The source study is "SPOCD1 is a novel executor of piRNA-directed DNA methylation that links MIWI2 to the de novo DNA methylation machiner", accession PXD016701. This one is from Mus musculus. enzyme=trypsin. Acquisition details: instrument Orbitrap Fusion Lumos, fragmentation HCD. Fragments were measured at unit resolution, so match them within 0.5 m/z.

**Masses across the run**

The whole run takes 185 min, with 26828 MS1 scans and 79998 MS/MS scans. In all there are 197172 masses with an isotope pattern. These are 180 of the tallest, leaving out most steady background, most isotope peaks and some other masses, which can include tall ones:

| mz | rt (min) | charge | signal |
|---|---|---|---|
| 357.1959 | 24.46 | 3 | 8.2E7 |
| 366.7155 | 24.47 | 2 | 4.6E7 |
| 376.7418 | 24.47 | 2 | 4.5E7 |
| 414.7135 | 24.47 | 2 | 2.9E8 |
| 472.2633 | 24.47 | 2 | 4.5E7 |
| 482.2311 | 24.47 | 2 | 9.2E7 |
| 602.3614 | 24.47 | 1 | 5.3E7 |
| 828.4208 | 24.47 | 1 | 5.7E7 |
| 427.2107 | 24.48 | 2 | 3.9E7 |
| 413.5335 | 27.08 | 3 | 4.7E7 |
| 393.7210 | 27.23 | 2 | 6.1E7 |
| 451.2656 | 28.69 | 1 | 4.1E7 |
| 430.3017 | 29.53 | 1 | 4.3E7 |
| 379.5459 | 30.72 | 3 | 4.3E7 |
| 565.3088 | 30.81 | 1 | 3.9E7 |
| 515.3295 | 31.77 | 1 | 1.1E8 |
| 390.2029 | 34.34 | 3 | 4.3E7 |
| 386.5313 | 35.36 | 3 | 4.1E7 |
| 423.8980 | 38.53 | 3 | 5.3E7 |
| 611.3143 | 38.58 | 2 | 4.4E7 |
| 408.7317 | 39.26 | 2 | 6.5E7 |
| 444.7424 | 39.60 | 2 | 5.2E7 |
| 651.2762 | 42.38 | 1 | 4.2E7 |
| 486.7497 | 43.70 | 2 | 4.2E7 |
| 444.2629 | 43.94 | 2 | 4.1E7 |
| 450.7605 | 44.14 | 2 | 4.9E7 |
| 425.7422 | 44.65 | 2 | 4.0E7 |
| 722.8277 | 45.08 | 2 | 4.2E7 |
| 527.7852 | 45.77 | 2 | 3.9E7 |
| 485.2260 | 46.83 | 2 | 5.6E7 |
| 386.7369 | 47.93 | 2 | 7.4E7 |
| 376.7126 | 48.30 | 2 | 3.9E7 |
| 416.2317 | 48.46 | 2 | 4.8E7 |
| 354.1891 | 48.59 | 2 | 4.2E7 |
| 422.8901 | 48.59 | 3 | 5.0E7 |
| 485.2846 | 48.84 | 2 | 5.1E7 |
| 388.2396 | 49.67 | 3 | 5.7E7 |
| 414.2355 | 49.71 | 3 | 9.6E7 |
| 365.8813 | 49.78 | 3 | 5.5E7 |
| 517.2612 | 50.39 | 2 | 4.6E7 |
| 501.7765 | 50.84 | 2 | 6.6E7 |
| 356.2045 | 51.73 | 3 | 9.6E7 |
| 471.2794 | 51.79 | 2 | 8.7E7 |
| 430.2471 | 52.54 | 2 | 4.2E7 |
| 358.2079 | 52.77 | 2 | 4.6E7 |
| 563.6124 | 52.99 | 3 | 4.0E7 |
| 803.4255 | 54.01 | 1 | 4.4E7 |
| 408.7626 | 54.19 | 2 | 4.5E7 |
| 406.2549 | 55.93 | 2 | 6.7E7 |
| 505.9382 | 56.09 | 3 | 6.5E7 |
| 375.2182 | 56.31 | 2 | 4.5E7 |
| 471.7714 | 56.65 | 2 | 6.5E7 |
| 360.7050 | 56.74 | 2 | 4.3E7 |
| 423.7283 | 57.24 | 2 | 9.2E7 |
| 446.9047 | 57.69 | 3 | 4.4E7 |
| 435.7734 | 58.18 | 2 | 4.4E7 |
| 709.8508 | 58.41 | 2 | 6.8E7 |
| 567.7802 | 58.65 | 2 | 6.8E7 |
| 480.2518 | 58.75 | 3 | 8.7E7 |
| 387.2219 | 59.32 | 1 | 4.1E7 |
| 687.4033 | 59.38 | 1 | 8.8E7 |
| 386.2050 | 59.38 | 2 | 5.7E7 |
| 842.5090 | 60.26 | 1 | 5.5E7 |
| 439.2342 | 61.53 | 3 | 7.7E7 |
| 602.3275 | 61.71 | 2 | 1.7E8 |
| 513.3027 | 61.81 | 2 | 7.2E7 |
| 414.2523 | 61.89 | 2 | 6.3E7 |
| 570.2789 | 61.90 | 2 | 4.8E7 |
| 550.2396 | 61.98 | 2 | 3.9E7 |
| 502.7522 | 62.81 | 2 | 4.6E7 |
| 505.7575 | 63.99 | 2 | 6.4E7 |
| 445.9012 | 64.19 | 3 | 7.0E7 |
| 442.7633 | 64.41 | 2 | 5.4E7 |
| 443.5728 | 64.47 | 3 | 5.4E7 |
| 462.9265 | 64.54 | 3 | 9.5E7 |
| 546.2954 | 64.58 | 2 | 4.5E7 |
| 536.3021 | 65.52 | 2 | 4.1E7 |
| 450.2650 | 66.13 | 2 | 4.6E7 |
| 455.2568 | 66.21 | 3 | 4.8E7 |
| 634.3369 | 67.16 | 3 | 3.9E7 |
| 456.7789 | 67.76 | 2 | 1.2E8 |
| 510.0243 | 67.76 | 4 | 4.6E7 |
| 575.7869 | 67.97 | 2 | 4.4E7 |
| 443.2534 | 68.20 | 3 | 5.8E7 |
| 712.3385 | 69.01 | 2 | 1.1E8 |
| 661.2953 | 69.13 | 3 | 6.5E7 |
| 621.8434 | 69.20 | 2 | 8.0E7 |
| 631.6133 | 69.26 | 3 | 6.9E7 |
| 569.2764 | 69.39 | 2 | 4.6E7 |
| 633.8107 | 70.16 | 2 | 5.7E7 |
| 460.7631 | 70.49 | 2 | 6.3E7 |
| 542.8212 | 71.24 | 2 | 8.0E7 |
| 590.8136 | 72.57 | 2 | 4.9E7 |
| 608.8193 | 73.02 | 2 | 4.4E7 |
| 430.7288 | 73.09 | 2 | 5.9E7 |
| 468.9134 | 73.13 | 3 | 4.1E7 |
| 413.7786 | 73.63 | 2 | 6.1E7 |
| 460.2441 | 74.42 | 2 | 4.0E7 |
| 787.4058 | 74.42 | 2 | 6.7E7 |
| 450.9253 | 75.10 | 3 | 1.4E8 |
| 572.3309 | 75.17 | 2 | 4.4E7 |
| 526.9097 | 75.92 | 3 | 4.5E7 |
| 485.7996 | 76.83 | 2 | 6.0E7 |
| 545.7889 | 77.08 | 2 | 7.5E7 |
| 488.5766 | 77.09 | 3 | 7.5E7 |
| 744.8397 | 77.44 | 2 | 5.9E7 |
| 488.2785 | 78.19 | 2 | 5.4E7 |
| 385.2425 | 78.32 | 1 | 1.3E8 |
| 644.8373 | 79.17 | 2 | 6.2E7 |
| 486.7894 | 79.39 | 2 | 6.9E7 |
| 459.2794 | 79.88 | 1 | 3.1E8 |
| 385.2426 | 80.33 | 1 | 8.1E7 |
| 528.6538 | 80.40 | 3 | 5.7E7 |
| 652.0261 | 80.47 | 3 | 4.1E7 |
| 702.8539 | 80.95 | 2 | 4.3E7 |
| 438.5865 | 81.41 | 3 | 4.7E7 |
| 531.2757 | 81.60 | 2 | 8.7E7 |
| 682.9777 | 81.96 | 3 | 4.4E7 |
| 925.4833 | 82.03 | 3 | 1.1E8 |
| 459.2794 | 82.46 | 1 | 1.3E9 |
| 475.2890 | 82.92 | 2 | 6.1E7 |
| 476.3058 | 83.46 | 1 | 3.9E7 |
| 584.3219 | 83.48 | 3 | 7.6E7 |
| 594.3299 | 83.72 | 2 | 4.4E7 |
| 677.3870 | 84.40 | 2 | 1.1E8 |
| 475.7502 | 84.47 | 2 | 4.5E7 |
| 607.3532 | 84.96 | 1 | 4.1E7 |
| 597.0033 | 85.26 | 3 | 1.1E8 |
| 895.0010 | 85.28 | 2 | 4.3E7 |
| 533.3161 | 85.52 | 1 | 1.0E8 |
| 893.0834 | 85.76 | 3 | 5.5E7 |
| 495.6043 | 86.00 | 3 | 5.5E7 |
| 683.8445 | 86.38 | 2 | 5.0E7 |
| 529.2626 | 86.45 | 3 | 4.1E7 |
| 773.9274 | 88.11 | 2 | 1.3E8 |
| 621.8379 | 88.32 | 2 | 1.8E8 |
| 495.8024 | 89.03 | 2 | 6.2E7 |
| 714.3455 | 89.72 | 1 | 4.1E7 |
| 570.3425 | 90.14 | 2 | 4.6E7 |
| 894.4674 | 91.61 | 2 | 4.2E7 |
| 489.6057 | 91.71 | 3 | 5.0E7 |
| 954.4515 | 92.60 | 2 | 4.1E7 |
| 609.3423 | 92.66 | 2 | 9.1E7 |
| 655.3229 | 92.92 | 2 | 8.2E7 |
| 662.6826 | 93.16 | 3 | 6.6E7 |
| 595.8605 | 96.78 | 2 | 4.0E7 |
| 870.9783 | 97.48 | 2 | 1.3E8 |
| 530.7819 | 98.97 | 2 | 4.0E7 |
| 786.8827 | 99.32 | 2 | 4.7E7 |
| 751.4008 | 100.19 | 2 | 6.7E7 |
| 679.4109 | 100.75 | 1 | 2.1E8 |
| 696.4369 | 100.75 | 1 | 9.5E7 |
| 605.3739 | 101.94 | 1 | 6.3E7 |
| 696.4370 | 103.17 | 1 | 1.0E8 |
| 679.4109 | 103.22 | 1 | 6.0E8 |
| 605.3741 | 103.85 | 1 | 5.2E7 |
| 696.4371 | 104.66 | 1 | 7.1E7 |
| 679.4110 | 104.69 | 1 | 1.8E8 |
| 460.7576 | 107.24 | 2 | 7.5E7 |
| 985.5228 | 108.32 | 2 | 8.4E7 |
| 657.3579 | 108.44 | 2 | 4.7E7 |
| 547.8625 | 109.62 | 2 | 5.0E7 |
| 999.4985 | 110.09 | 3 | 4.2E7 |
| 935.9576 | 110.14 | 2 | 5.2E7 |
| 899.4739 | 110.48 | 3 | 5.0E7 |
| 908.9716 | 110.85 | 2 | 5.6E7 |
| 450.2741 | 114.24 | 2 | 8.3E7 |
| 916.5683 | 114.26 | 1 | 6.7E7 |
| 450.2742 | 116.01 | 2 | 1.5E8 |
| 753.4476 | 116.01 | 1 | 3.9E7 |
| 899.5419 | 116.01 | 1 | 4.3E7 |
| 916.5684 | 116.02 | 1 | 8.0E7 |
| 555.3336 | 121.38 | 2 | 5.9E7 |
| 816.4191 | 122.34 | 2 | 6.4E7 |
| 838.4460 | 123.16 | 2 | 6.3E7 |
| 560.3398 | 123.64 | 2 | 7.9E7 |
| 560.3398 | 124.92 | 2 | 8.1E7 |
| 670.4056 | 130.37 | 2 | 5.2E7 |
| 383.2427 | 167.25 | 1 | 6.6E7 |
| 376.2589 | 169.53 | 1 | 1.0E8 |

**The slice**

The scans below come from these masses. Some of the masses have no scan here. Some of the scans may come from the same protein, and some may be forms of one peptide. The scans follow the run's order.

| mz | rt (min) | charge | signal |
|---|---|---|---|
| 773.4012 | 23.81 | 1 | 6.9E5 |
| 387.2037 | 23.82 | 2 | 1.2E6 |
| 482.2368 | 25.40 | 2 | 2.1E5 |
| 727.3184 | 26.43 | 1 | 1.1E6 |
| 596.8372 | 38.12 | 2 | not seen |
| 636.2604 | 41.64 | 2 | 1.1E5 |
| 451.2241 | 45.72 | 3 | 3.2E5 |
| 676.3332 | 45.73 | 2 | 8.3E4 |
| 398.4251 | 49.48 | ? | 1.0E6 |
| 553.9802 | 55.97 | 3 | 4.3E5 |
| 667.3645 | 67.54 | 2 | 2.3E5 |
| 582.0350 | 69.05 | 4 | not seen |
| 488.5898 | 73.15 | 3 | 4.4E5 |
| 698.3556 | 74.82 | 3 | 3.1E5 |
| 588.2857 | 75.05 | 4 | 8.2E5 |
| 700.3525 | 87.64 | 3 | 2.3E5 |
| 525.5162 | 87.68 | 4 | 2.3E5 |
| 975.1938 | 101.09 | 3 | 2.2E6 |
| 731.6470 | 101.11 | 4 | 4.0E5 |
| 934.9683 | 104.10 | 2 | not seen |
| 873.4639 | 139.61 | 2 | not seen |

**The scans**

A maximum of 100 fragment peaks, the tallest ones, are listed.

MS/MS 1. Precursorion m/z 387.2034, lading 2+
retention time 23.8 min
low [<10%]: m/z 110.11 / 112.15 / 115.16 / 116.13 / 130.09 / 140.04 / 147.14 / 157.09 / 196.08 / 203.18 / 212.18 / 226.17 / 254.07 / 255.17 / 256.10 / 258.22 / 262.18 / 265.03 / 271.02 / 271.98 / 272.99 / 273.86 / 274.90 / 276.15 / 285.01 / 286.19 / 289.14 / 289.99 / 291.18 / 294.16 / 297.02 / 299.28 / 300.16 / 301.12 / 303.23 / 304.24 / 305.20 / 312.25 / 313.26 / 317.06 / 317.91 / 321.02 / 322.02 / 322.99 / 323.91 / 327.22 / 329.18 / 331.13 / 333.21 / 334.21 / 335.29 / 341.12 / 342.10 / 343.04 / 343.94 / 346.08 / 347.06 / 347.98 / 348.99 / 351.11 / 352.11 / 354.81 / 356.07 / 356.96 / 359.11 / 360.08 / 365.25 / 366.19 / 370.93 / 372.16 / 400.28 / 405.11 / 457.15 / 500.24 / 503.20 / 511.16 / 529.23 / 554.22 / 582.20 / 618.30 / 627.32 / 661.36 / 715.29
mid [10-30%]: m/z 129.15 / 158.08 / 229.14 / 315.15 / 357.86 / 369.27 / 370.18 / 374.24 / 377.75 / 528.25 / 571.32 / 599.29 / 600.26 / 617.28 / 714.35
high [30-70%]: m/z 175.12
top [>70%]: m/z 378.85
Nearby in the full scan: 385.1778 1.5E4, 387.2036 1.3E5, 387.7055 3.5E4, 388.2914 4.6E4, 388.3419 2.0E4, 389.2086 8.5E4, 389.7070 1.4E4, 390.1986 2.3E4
Best hit: RNEGAAR 0.99
Protein: Eukaryotic translation initiation factor 3 subunit F (Eif3f, Q9DCH4)
Peak assignments: 129.15: a1+; 157.09: y1-H2O+; 158.08: y1-NH3+; 175.12: y1+; 229.14: y2-NH3+ or b4++; 374.24: y4+; 400.28: b3+; 457.15: b4+; 500.24: a5+; 503.20: y5+; 528.25: b5+; 529.23: b5+ isotope; 571.32: a6+; 599.29: b6+; 617.28: y6+; 618.30: y6+ isotope

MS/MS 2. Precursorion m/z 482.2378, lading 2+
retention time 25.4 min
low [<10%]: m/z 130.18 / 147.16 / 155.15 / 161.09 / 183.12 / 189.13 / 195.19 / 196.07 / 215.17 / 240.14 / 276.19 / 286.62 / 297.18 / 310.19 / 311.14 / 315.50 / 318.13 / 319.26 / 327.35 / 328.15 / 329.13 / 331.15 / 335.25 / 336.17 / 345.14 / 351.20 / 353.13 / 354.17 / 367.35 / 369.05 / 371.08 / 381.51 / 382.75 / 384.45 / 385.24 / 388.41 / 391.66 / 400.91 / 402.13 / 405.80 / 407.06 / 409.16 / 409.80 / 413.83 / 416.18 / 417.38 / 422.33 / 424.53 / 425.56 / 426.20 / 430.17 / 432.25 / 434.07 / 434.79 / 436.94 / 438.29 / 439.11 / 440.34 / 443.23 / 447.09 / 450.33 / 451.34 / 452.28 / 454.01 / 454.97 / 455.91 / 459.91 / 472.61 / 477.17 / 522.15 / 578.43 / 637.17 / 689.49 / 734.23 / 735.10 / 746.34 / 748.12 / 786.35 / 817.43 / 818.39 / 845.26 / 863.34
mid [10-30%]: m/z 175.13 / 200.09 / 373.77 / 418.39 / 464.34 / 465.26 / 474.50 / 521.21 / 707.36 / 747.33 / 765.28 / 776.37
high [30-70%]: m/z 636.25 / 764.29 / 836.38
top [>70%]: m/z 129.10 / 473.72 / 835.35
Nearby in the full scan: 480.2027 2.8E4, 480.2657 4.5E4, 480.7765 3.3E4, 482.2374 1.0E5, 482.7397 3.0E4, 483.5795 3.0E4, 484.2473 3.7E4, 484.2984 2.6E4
Best hit: KAQDSVC(cam)R 0.99
Protein: Structural maintenance of chromosomes protein 4 (Smc4, Q8CG47)
Peak assignments: 175.13: y1+; 183.12: b2-NH3+; 200.09: b2+; 310.19: b3-H2O+; 311.14: b3-NH3+; 318.13: y2-NH3+; 328.15: b3+; 335.25: y2+; 373.77: y6-H2O++; 416.18: y3-H2O+; 418.39: y7++; 426.20: b4-NH3+; 443.23: b4+; 521.21: y4+; 522.15: y4+ isotope; 636.25: y5+; 637.17: y5+ isotope; 746.34: y6-H2O+; 747.33: y6-NH3+; 764.29: y6+; 765.28: y6+ isotope; 835.35: y7+; 836.38: y7+ isotope

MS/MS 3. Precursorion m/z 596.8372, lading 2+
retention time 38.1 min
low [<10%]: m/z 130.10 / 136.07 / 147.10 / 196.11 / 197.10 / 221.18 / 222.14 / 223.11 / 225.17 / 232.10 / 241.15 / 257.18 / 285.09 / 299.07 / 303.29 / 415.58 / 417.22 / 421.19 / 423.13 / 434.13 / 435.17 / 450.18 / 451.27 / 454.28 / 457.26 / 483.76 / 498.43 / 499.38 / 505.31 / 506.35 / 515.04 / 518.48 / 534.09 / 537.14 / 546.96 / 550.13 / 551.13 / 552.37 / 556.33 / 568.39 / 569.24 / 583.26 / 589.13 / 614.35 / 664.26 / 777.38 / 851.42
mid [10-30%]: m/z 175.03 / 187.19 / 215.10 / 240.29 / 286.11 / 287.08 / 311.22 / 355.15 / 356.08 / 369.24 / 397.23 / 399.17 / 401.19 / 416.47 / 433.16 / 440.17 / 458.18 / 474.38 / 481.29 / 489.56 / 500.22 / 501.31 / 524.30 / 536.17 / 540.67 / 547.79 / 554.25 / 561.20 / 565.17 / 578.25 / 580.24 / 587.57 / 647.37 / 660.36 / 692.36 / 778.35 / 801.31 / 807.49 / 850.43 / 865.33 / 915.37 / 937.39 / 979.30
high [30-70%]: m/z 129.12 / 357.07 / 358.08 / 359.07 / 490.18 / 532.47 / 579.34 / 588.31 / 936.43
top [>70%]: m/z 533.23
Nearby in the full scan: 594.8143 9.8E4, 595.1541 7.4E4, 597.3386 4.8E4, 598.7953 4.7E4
Best hit: KKEDLYLQR 0.99
Protein: Structural maintenance of chromosomes protein 4 (Smc4, Q8CG47)
Peak assignments: 136.07: imm. Y; 175.03: y1+; 240.29: b2-NH3+; 257.18: b2+; 285.09: y2-H2O+; 286.11: y2-NH3+; 303.29: y2+; 369.24: b3-NH3+; 399.17: y3-NH3+; 501.31: b4+; 533.23: y8++; 579.34: y4+; 580.24: y4+ isotope; 614.35: b5+; 692.36: y5+; 777.38: b6+; 807.49: y6+; 936.43: y7+; 937.39: y7+ isotope

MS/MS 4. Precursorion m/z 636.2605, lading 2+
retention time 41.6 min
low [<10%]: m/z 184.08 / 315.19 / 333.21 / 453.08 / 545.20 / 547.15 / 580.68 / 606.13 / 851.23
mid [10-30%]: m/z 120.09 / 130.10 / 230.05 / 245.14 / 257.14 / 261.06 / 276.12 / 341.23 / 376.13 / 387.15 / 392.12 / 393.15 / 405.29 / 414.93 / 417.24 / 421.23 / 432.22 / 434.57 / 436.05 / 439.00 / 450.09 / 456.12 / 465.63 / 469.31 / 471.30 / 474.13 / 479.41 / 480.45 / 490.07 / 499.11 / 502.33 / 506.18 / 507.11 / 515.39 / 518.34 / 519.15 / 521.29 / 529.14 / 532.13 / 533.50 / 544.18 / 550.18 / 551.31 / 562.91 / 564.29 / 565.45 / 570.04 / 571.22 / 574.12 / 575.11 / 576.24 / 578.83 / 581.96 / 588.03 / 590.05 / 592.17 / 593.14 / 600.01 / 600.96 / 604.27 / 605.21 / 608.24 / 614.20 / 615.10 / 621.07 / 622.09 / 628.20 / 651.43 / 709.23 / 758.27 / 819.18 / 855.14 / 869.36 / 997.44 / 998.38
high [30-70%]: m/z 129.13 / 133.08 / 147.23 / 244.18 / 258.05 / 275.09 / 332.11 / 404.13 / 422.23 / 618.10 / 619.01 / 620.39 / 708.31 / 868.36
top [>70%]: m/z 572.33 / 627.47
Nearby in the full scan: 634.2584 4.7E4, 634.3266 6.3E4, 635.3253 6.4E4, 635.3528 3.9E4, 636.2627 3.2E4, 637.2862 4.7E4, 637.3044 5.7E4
Best hit: C(cam)NEC(cam)GTAFGQK 0.99
Protein: Zinc finger protein OZF (Znf146, Q8BQN6)
Peak assignments: 120.09: imm. F; 129.13: y1-H2O+; 133.08: a1+; 147.23: y1+; 257.14: y2-H2O+ or b2-H2O+; 258.05: b2-NH3+; 275.09: b2+ or y2+; 332.11: y3+; 376.13: a3+; 387.15: b3-NH3+; 404.13: b3+; 405.29: b3+ isotope; 550.18: y5+; 551.31: y5+ isotope; 621.07: b5+; 627.47: p-H2O++; 651.43: y6+; 708.31: y7+; 709.23: y7+ isotope; 868.36: y8+; 869.36: y8+ isotope; 997.44: y9+; 998.38: y9+ isotope

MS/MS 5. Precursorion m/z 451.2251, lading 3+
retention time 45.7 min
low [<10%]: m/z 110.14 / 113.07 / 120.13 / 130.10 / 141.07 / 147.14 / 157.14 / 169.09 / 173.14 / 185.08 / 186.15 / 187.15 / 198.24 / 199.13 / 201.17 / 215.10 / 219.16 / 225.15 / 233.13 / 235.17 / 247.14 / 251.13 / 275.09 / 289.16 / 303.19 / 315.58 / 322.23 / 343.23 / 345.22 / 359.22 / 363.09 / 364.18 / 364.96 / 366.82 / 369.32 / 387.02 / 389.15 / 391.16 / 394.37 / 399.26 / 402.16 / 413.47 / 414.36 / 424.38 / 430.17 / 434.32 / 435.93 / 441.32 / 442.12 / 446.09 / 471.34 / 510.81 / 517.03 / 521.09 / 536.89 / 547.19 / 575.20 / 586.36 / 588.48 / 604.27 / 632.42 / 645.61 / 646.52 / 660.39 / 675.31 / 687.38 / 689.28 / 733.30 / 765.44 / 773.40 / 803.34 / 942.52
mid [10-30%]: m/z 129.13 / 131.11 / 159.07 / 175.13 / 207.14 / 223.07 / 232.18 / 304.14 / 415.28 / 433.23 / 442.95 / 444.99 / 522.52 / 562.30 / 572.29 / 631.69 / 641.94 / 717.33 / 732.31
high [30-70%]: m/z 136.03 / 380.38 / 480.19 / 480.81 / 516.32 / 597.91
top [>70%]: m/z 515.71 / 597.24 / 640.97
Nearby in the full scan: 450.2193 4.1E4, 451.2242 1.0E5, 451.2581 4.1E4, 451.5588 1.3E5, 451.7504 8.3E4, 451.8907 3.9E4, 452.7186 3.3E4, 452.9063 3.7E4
Best hit: ASYAAEERIEGR 0.99
Protein: Vacuolar protein sorting-associated protein 16 homolog (Vps16, Q920Q4)
Peak assignments: 131.11: a2+; 136.03: imm. Y; 159.07: b2+; 175.13: y1+; 232.18: y2+; 304.14: b3-H2O+; 322.23: b3+; 380.38: y6++; 444.99: y7++; 480.19: y8++; 515.71: y9++; 597.24: y10++; 640.97: y11++

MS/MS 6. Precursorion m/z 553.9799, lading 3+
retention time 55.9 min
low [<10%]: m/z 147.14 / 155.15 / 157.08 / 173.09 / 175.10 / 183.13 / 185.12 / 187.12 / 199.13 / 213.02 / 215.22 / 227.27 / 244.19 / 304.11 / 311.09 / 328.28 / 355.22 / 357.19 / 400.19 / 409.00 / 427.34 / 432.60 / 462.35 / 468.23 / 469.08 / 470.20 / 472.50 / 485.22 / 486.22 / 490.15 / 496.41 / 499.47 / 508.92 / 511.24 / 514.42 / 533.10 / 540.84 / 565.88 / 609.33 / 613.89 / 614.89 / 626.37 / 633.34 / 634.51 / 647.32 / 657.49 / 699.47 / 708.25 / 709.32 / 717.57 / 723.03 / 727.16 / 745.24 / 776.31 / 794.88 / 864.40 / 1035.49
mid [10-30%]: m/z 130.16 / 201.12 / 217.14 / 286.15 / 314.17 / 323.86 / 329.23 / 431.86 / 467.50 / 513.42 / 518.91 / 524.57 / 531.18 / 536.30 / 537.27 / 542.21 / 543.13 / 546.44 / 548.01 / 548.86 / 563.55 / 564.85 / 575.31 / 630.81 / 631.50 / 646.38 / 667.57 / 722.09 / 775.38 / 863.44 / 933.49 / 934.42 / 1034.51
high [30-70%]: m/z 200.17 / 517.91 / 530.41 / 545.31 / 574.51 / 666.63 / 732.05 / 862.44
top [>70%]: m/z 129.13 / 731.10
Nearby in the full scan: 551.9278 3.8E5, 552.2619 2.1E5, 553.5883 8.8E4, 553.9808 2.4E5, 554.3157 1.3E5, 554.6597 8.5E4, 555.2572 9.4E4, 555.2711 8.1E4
Best hit: AKEALITASETLKER 0.99
Protein: Structural maintenance of chromosomes protein 4 (Smc4, Q8CG47)
Peak assignments: 157.08: y1-H2O+; 175.10: y1+; 183.13: b2-NH3+; 200.17: b2+; 286.15: y2-H2O+; 304.11: y2+; 323.86: y5++; 329.23: b3+; 400.19: b4+; 431.86: y7++; 467.50: y8++; 508.92: y9-H2O++; 513.42: b5+; 517.91: y9++; 530.41: y14+++; 545.31: y4+; 546.44: y4+ isotope; 548.01: p-H2O+++; 574.51: y10++; 609.33: b6-NH3+; 626.37: b6+; 630.81: y11++; 646.38: y5+; 647.32: y5+ isotope; 666.63: y12++; 731.10: y13++; 775.38: y6+; 776.31: y6+ isotope; 794.88: y14++; 862.44: y7+; 863.44: y7+ isotope; 933.49: y8+; 934.42: y8+ isotope; 1034.51: y9+; 1035.49: y9+ isotope

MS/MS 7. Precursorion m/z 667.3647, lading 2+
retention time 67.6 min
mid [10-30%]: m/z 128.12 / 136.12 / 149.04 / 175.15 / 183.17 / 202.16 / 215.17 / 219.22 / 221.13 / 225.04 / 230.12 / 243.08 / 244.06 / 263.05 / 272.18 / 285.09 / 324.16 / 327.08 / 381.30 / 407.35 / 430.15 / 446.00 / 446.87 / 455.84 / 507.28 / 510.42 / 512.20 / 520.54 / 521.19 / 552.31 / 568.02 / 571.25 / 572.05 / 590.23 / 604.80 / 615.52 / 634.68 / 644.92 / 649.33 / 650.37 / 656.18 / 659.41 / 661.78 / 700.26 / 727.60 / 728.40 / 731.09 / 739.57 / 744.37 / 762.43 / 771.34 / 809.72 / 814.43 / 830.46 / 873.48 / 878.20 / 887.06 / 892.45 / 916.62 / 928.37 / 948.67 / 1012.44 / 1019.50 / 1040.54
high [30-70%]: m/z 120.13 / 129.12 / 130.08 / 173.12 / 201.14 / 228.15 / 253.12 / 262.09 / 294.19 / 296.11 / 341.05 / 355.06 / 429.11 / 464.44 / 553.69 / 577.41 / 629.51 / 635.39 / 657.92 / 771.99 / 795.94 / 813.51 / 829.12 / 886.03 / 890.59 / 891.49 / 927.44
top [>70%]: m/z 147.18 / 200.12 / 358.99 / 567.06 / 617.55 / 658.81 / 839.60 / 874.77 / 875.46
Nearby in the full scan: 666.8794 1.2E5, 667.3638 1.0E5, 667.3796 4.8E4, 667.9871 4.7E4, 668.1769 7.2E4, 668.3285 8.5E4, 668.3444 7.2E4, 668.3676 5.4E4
Best hit: NIVDRTNNLFK 0.99
Protein: Transcription initiation factor IIB (Gtf2b, P62915)
Peak assignments: 120.13: imm. F; 129.12: y1-H2O+; 147.18: y1+; 200.12: a2+; 228.15: b2+; 294.19: y2+; 327.08: b3+; 407.35: y3+; 446.87: y7++; 521.19: y4+; 635.39: y5+; 658.81: p-H2O++; 813.51: b7+; 927.44: b8+; 928.37: b8+ isotope; 1040.54: b9+

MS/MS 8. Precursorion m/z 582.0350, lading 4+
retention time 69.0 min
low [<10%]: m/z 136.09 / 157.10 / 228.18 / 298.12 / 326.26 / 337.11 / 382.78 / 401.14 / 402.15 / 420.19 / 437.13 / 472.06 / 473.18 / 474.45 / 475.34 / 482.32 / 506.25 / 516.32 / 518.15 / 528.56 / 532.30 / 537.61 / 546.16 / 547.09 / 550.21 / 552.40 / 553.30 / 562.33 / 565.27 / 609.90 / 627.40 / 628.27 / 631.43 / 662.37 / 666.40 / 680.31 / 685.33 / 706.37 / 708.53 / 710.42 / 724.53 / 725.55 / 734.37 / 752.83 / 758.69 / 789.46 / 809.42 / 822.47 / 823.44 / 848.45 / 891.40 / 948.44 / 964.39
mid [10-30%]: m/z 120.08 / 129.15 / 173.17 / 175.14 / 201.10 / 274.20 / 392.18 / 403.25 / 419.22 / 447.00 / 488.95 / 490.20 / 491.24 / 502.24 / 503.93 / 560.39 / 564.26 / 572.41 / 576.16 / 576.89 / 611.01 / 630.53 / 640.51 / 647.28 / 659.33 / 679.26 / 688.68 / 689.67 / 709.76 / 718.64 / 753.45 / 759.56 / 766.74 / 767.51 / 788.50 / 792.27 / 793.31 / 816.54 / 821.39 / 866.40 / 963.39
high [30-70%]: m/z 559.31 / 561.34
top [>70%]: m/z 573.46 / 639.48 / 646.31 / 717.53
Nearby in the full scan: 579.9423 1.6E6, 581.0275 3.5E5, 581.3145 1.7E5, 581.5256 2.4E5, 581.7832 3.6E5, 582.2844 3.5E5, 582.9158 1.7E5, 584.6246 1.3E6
Best hit: NKC(cam)EFLVGVGVDGKDNTVGC(cam)R via the M+1 peak 0.90
Protein: tRNA (uracil-5-)-methyltransferase homolog A (Trmt2a, Q8BNV1)
Peak assignments: 120.08: imm. F; 157.10: y1-H2O+; 175.14: y1+; 392.18: y3+; 403.25: b3+; 532.30: b4+; 561.34: y10++; 611.01: y11++; 639.48: y12++; 679.26: b5+; 706.37: y6+; 717.53: y14++; 792.27: b6+; 793.31: b6+ isotope; 821.39: y7+; 822.47: y7+ isotope; 823.44: y16++; 891.40: b7+; 948.44: b8+

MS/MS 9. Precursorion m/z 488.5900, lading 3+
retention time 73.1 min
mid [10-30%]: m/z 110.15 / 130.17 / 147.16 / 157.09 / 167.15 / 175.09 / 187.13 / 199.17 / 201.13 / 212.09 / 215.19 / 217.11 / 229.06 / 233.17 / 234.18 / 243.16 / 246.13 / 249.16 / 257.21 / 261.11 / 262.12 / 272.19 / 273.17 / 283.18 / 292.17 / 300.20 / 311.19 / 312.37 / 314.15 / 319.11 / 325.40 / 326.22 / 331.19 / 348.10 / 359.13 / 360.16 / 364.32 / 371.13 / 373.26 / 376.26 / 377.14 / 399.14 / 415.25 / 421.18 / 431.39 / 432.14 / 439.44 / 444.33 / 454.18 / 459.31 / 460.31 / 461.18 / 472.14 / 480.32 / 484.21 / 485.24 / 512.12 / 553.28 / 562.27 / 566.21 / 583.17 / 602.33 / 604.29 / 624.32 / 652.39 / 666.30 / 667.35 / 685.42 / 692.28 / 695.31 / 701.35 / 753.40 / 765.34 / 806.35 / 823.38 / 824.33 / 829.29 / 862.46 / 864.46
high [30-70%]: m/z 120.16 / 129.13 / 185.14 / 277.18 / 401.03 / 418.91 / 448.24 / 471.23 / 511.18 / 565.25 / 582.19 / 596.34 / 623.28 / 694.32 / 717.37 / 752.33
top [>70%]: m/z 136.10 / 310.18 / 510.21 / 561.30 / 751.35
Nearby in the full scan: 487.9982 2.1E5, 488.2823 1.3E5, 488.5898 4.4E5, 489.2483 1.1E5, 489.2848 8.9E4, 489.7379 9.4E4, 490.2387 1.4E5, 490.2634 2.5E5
Best hit: EMKPNLGAIAEYK 0.99
Protein: Structural maintenance of chromosomes protein 4 (Smc4, Q8CG47)
Peak assignments: 129.13: y1-H2O+; 136.10: imm. Y; 147.16: y1+; 261.11: b2+; 292.17: y2-H2O+; 310.18: y2+; 371.13: b3-H2O+; 376.26: y7++; 421.18: b8++ or y3-H2O+; 510.21: y4+; 511.18: y4+ isotope; 582.19: b5-H2O+; 602.33: y11++; 623.28: y5+; 624.32: y5+ isotope; 694.32: y6+; 695.31: y6+ isotope; 751.35: y7+; 752.33: y7+ isotope; 864.46: y8+

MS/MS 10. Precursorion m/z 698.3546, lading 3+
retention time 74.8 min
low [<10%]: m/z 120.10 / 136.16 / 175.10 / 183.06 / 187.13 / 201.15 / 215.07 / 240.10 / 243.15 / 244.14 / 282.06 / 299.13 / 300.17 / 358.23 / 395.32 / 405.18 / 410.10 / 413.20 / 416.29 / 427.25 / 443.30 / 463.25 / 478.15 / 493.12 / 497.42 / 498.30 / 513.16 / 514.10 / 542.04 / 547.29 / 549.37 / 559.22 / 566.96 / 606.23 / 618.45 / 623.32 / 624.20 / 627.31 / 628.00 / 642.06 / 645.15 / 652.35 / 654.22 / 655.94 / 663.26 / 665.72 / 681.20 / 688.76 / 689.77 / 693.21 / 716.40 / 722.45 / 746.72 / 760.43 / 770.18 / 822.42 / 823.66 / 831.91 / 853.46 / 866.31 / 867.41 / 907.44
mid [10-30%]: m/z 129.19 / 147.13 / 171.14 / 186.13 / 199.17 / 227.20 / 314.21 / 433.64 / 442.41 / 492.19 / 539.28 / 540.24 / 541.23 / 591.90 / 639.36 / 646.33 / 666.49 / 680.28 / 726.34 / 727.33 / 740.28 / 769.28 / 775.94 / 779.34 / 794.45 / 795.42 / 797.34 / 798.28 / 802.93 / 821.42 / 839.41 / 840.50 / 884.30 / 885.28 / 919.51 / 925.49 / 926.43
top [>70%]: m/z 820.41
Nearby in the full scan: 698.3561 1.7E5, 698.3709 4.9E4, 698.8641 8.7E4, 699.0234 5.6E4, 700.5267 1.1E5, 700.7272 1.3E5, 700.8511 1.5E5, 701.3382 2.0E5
Best hit: VVTLQGQIIEQSGTM(ox)SGGGSK 0.99
Protein: Structural maintenance of chromosomes protein 4 (Smc4, Q8CG47)
Peak assignments: 147.13: y1+; 171.14: a2+; 199.17: b2+; 300.17: b3+; 405.18: y5+; 413.20: b4+; 492.19: y6+; 541.23: b5+ or b10++; 639.36: y7+; 726.34: b7+; 740.28: y8+; 779.34: y9-H2O+; 797.34: y9+; 798.28: y9+ isotope; 839.41: b8+; 840.50: b8+ isotope; 884.30: y10+; 885.28: y10+ isotope

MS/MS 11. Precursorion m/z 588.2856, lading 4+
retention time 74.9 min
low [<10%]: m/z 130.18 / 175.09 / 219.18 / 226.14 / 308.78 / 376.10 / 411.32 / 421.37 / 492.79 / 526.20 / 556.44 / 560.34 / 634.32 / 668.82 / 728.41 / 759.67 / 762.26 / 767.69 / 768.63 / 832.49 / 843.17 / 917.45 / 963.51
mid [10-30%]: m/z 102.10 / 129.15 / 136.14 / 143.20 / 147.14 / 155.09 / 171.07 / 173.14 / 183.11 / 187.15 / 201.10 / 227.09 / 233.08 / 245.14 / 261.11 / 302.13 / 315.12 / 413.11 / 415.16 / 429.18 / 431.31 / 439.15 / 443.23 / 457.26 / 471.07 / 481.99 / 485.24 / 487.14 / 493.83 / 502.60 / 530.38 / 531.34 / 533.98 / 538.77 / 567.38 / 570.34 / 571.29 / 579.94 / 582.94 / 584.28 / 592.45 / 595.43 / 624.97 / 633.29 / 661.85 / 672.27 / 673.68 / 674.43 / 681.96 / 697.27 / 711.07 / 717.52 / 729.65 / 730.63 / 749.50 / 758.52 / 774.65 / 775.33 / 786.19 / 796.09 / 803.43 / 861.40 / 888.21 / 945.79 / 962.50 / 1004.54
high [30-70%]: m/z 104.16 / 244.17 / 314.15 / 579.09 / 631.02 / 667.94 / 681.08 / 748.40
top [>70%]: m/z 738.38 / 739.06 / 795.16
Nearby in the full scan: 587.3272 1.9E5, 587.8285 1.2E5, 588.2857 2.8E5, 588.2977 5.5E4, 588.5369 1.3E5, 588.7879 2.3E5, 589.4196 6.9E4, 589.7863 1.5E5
Best hit: EAMEDGEIDGNKVTLDW(kyn)AKPK 0.85; anything else 0.15
Protein: Nucleolin (Ncl, P09405)
Peak assignments: 102.10: a1+; 104.16: imm. M; 147.14: y1+; 173.14: a2+; 183.11: b2-H2O+; 201.10: b2+; 244.17: y2+; 314.15: b3-H2O+; 443.23: y4+; 595.43: y10++; 631.02: y17+++; 633.29: y5+ or b6+; 681.08: y12++; 738.38: y13++; 748.40: y6+; 749.50: y6+ isotope; 762.26: b7+; 795.16: y14++; 861.40: y7+; 888.21: y16++; 962.50: y8+; 963.51: y8+ isotope

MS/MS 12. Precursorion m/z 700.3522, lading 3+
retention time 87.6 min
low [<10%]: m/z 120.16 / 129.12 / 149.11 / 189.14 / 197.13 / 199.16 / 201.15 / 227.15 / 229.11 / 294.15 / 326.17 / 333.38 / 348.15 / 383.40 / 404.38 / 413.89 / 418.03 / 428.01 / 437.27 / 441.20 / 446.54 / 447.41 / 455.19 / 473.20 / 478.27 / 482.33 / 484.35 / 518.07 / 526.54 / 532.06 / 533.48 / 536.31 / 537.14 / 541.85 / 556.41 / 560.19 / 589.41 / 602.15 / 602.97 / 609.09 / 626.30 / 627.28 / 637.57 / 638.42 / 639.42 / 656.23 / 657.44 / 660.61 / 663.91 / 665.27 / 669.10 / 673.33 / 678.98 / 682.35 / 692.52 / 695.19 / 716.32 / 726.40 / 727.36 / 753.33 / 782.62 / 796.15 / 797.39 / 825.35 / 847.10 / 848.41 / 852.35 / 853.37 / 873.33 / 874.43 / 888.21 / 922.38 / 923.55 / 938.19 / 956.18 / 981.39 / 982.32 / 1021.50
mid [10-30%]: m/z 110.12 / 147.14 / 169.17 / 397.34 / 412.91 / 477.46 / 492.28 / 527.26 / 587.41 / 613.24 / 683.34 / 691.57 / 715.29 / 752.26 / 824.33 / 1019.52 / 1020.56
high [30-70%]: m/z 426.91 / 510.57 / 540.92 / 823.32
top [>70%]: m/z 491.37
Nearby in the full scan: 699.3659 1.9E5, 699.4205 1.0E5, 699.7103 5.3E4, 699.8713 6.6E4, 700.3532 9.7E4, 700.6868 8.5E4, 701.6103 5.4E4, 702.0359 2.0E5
Best hit: STHEFLHEVPVASEEIFK 0.99
Protein: Vacuolar protein sorting-associated protein 16 homolog (Vps16, Q920Q4)
Peak assignments: 110.12: imm. H; 147.14: y1+; 294.15: y2+; 326.17: b3+; 426.91: b7++; 455.19: b4+; 491.37: b8++; 510.57: y9++; 536.31: y4+; 540.92: b9++; 602.15: b5+; 637.57: y16+++; 715.29: b6+; 716.32: b6+ isotope; 752.26: y6+; 753.33: y6+ isotope; 823.32: y7+; 852.35: b7+; 922.38: y8+; 923.55: y8+ isotope; 981.39: b8+; 1019.52: y9+; 1020.56: y9+ isotope

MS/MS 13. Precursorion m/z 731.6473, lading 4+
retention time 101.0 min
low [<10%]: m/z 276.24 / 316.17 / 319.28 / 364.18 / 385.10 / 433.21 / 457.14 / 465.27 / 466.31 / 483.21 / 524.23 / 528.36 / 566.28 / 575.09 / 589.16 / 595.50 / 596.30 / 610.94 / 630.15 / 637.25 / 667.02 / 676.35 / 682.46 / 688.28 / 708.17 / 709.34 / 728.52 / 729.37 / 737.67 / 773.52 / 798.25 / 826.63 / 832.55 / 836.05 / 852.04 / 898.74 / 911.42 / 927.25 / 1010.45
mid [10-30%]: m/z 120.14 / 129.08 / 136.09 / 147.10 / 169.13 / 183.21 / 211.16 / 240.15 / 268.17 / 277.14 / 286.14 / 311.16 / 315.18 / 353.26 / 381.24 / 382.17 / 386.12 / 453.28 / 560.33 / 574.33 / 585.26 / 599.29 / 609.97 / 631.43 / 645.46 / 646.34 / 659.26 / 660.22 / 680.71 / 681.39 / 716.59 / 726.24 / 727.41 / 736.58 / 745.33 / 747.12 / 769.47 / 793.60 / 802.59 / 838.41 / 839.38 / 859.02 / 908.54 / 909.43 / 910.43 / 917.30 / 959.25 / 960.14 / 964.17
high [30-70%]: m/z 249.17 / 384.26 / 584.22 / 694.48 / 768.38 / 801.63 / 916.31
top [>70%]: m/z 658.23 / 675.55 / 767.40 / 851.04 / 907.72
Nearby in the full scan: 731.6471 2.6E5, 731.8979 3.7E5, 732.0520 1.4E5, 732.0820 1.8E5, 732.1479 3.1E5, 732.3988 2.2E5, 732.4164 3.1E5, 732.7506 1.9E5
Best hit: VKAFLADPSAFAAAAPAAAATTAAPAAAAAPAK 0.99
Protein: Large ribosomal subunit protein uL10 (Rplp0, P14869)
Peak assignments: 120.14: imm. F; 129.08: y1-H2O+; 147.10: y1+; 315.18: y3+; 384.26: y9++; 386.12: y4+; 457.14: y5+; 465.27: b9++; 528.36: y6+; 574.33: b11++; 599.29: y7+; 609.97: b12++; 645.46: b13++; 716.59: b15++; 745.33: b7+; 747.12: y18++; 767.40: y9+; 768.38: y9+ isotope; 836.05: b18++; 838.41: y10+; 839.38: y10+ isotope; 909.43: y11+; 910.43: y11+ isotope; 1010.45: y12+

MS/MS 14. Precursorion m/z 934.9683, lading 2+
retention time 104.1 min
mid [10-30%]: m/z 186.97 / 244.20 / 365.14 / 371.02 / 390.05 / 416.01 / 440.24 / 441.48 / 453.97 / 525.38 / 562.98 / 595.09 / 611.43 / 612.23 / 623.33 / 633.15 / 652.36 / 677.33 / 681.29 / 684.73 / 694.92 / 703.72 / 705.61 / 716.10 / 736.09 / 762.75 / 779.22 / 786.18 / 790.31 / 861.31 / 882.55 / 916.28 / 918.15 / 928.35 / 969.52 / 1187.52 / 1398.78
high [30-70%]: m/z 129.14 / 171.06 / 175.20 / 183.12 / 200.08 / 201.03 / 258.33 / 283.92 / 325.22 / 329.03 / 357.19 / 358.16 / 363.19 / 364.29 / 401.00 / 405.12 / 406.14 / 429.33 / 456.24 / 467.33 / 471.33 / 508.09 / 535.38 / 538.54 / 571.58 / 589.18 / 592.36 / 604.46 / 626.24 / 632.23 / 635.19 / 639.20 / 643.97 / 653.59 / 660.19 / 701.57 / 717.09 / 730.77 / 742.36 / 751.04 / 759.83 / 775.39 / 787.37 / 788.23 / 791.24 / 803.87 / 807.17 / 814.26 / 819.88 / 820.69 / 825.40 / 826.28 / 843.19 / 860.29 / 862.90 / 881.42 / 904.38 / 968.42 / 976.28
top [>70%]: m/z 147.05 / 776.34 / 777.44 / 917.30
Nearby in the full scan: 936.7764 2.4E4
Best hit: C(cam)PFLAAQLSQTGSSVFR 0.90
Protein: 5-aminolevulinate synthase, non-specific, mitochondrial (Alas1, Q8VC19)
Peak assignments: 175.20: y1+; 405.12: b3+; 589.18: b5+; 652.36: y6+; 660.19: b6+; 881.42: y8+; 882.55: y8+ isotope; 968.42: y9+; 969.52: y9+ isotope

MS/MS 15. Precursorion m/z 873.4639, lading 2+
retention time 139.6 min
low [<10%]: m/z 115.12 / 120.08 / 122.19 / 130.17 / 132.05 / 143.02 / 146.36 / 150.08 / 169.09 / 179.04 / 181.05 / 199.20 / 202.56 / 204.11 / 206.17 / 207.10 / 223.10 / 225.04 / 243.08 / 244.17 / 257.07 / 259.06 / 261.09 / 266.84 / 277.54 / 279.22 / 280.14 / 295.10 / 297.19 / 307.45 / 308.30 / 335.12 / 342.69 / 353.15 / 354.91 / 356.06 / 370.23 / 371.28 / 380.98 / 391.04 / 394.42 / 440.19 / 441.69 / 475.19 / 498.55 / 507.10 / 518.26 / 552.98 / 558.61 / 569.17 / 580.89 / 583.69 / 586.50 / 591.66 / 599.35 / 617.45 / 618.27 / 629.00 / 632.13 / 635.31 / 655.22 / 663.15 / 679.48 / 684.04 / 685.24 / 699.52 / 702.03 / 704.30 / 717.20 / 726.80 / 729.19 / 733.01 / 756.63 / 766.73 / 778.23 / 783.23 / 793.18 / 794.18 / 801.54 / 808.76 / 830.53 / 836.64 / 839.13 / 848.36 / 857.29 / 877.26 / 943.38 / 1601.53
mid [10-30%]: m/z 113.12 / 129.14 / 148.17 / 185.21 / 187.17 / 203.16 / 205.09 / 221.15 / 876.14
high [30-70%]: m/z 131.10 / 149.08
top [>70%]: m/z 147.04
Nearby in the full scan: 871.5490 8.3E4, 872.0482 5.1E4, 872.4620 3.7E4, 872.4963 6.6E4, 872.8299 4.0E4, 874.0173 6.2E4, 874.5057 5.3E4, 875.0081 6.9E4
Best hit: unidentified

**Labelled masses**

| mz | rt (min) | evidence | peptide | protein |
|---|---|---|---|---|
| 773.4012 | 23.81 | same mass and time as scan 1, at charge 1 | RNEGAAR | Eif3f |
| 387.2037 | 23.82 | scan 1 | RNEGAAR | Eif3f |
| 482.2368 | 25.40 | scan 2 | KAQDSVC(cam)R | Smc4 |
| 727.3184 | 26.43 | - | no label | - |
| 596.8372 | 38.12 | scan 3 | KKEDLYLQR | Smc4 |
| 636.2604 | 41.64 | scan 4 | C(cam)NEC(cam)GTAFGQK | Znf146 |
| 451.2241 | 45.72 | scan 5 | ASYAAEERIEGR | Vps16 |
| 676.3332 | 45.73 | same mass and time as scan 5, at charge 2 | ASYAAEERIEGR | Vps16 |
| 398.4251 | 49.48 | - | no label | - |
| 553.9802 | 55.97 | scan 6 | AKEALITASETLKER | Smc4 |
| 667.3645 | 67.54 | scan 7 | NIVDRTNNLFK | Gtf2b |
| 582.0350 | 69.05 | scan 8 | NKC(cam)EFLVGVGVDGKDNTVGC(cam)R via the M+1 peak | Trmt2a |
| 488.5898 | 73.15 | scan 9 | EMKPNLGAIAEYK | Smc4 |
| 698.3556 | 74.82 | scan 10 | VVTLQGQIIEQSGTM(ox)SGGGSK | Smc4 |
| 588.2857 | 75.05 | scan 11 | EAMEDGEIDGNKVTLDW(kyn)AKPK | Ncl |
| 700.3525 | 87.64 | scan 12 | STHEFLHEVPVASEEIFK | Vps16 |
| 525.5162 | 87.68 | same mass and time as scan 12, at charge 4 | STHEFLHEVPVASEEIFK | Vps16 |
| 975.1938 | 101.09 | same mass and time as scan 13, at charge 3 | VKAFLADPSAFAAAAPAAAATTAAPAAAAAPAK | Rplp0 |
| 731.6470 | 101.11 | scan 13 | VKAFLADPSAFAAAAPAAAATTAAPAAAAAPAK | Rplp0 |
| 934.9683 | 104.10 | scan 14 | C(cam)PFLAAQLSQTGSSVFR | Alas1 |
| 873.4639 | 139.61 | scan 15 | no label | - |

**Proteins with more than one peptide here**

- Scans 2, 3, 6, 9 and 10: 5 peptides of Structural maintenance of chromosomes protein 4 (Smc4, Q8CG47). These scans cover residues 521-535, 735-755, 934-941 and 1083-1104 of its 1286 residues.
- Scans 5 and 12: 2 peptides of Vacuolar protein sorting-associated protein 16 homolog (Vps16, Q920Q4). These scans cover residues 322-339 and 636-647 of its 839 residues.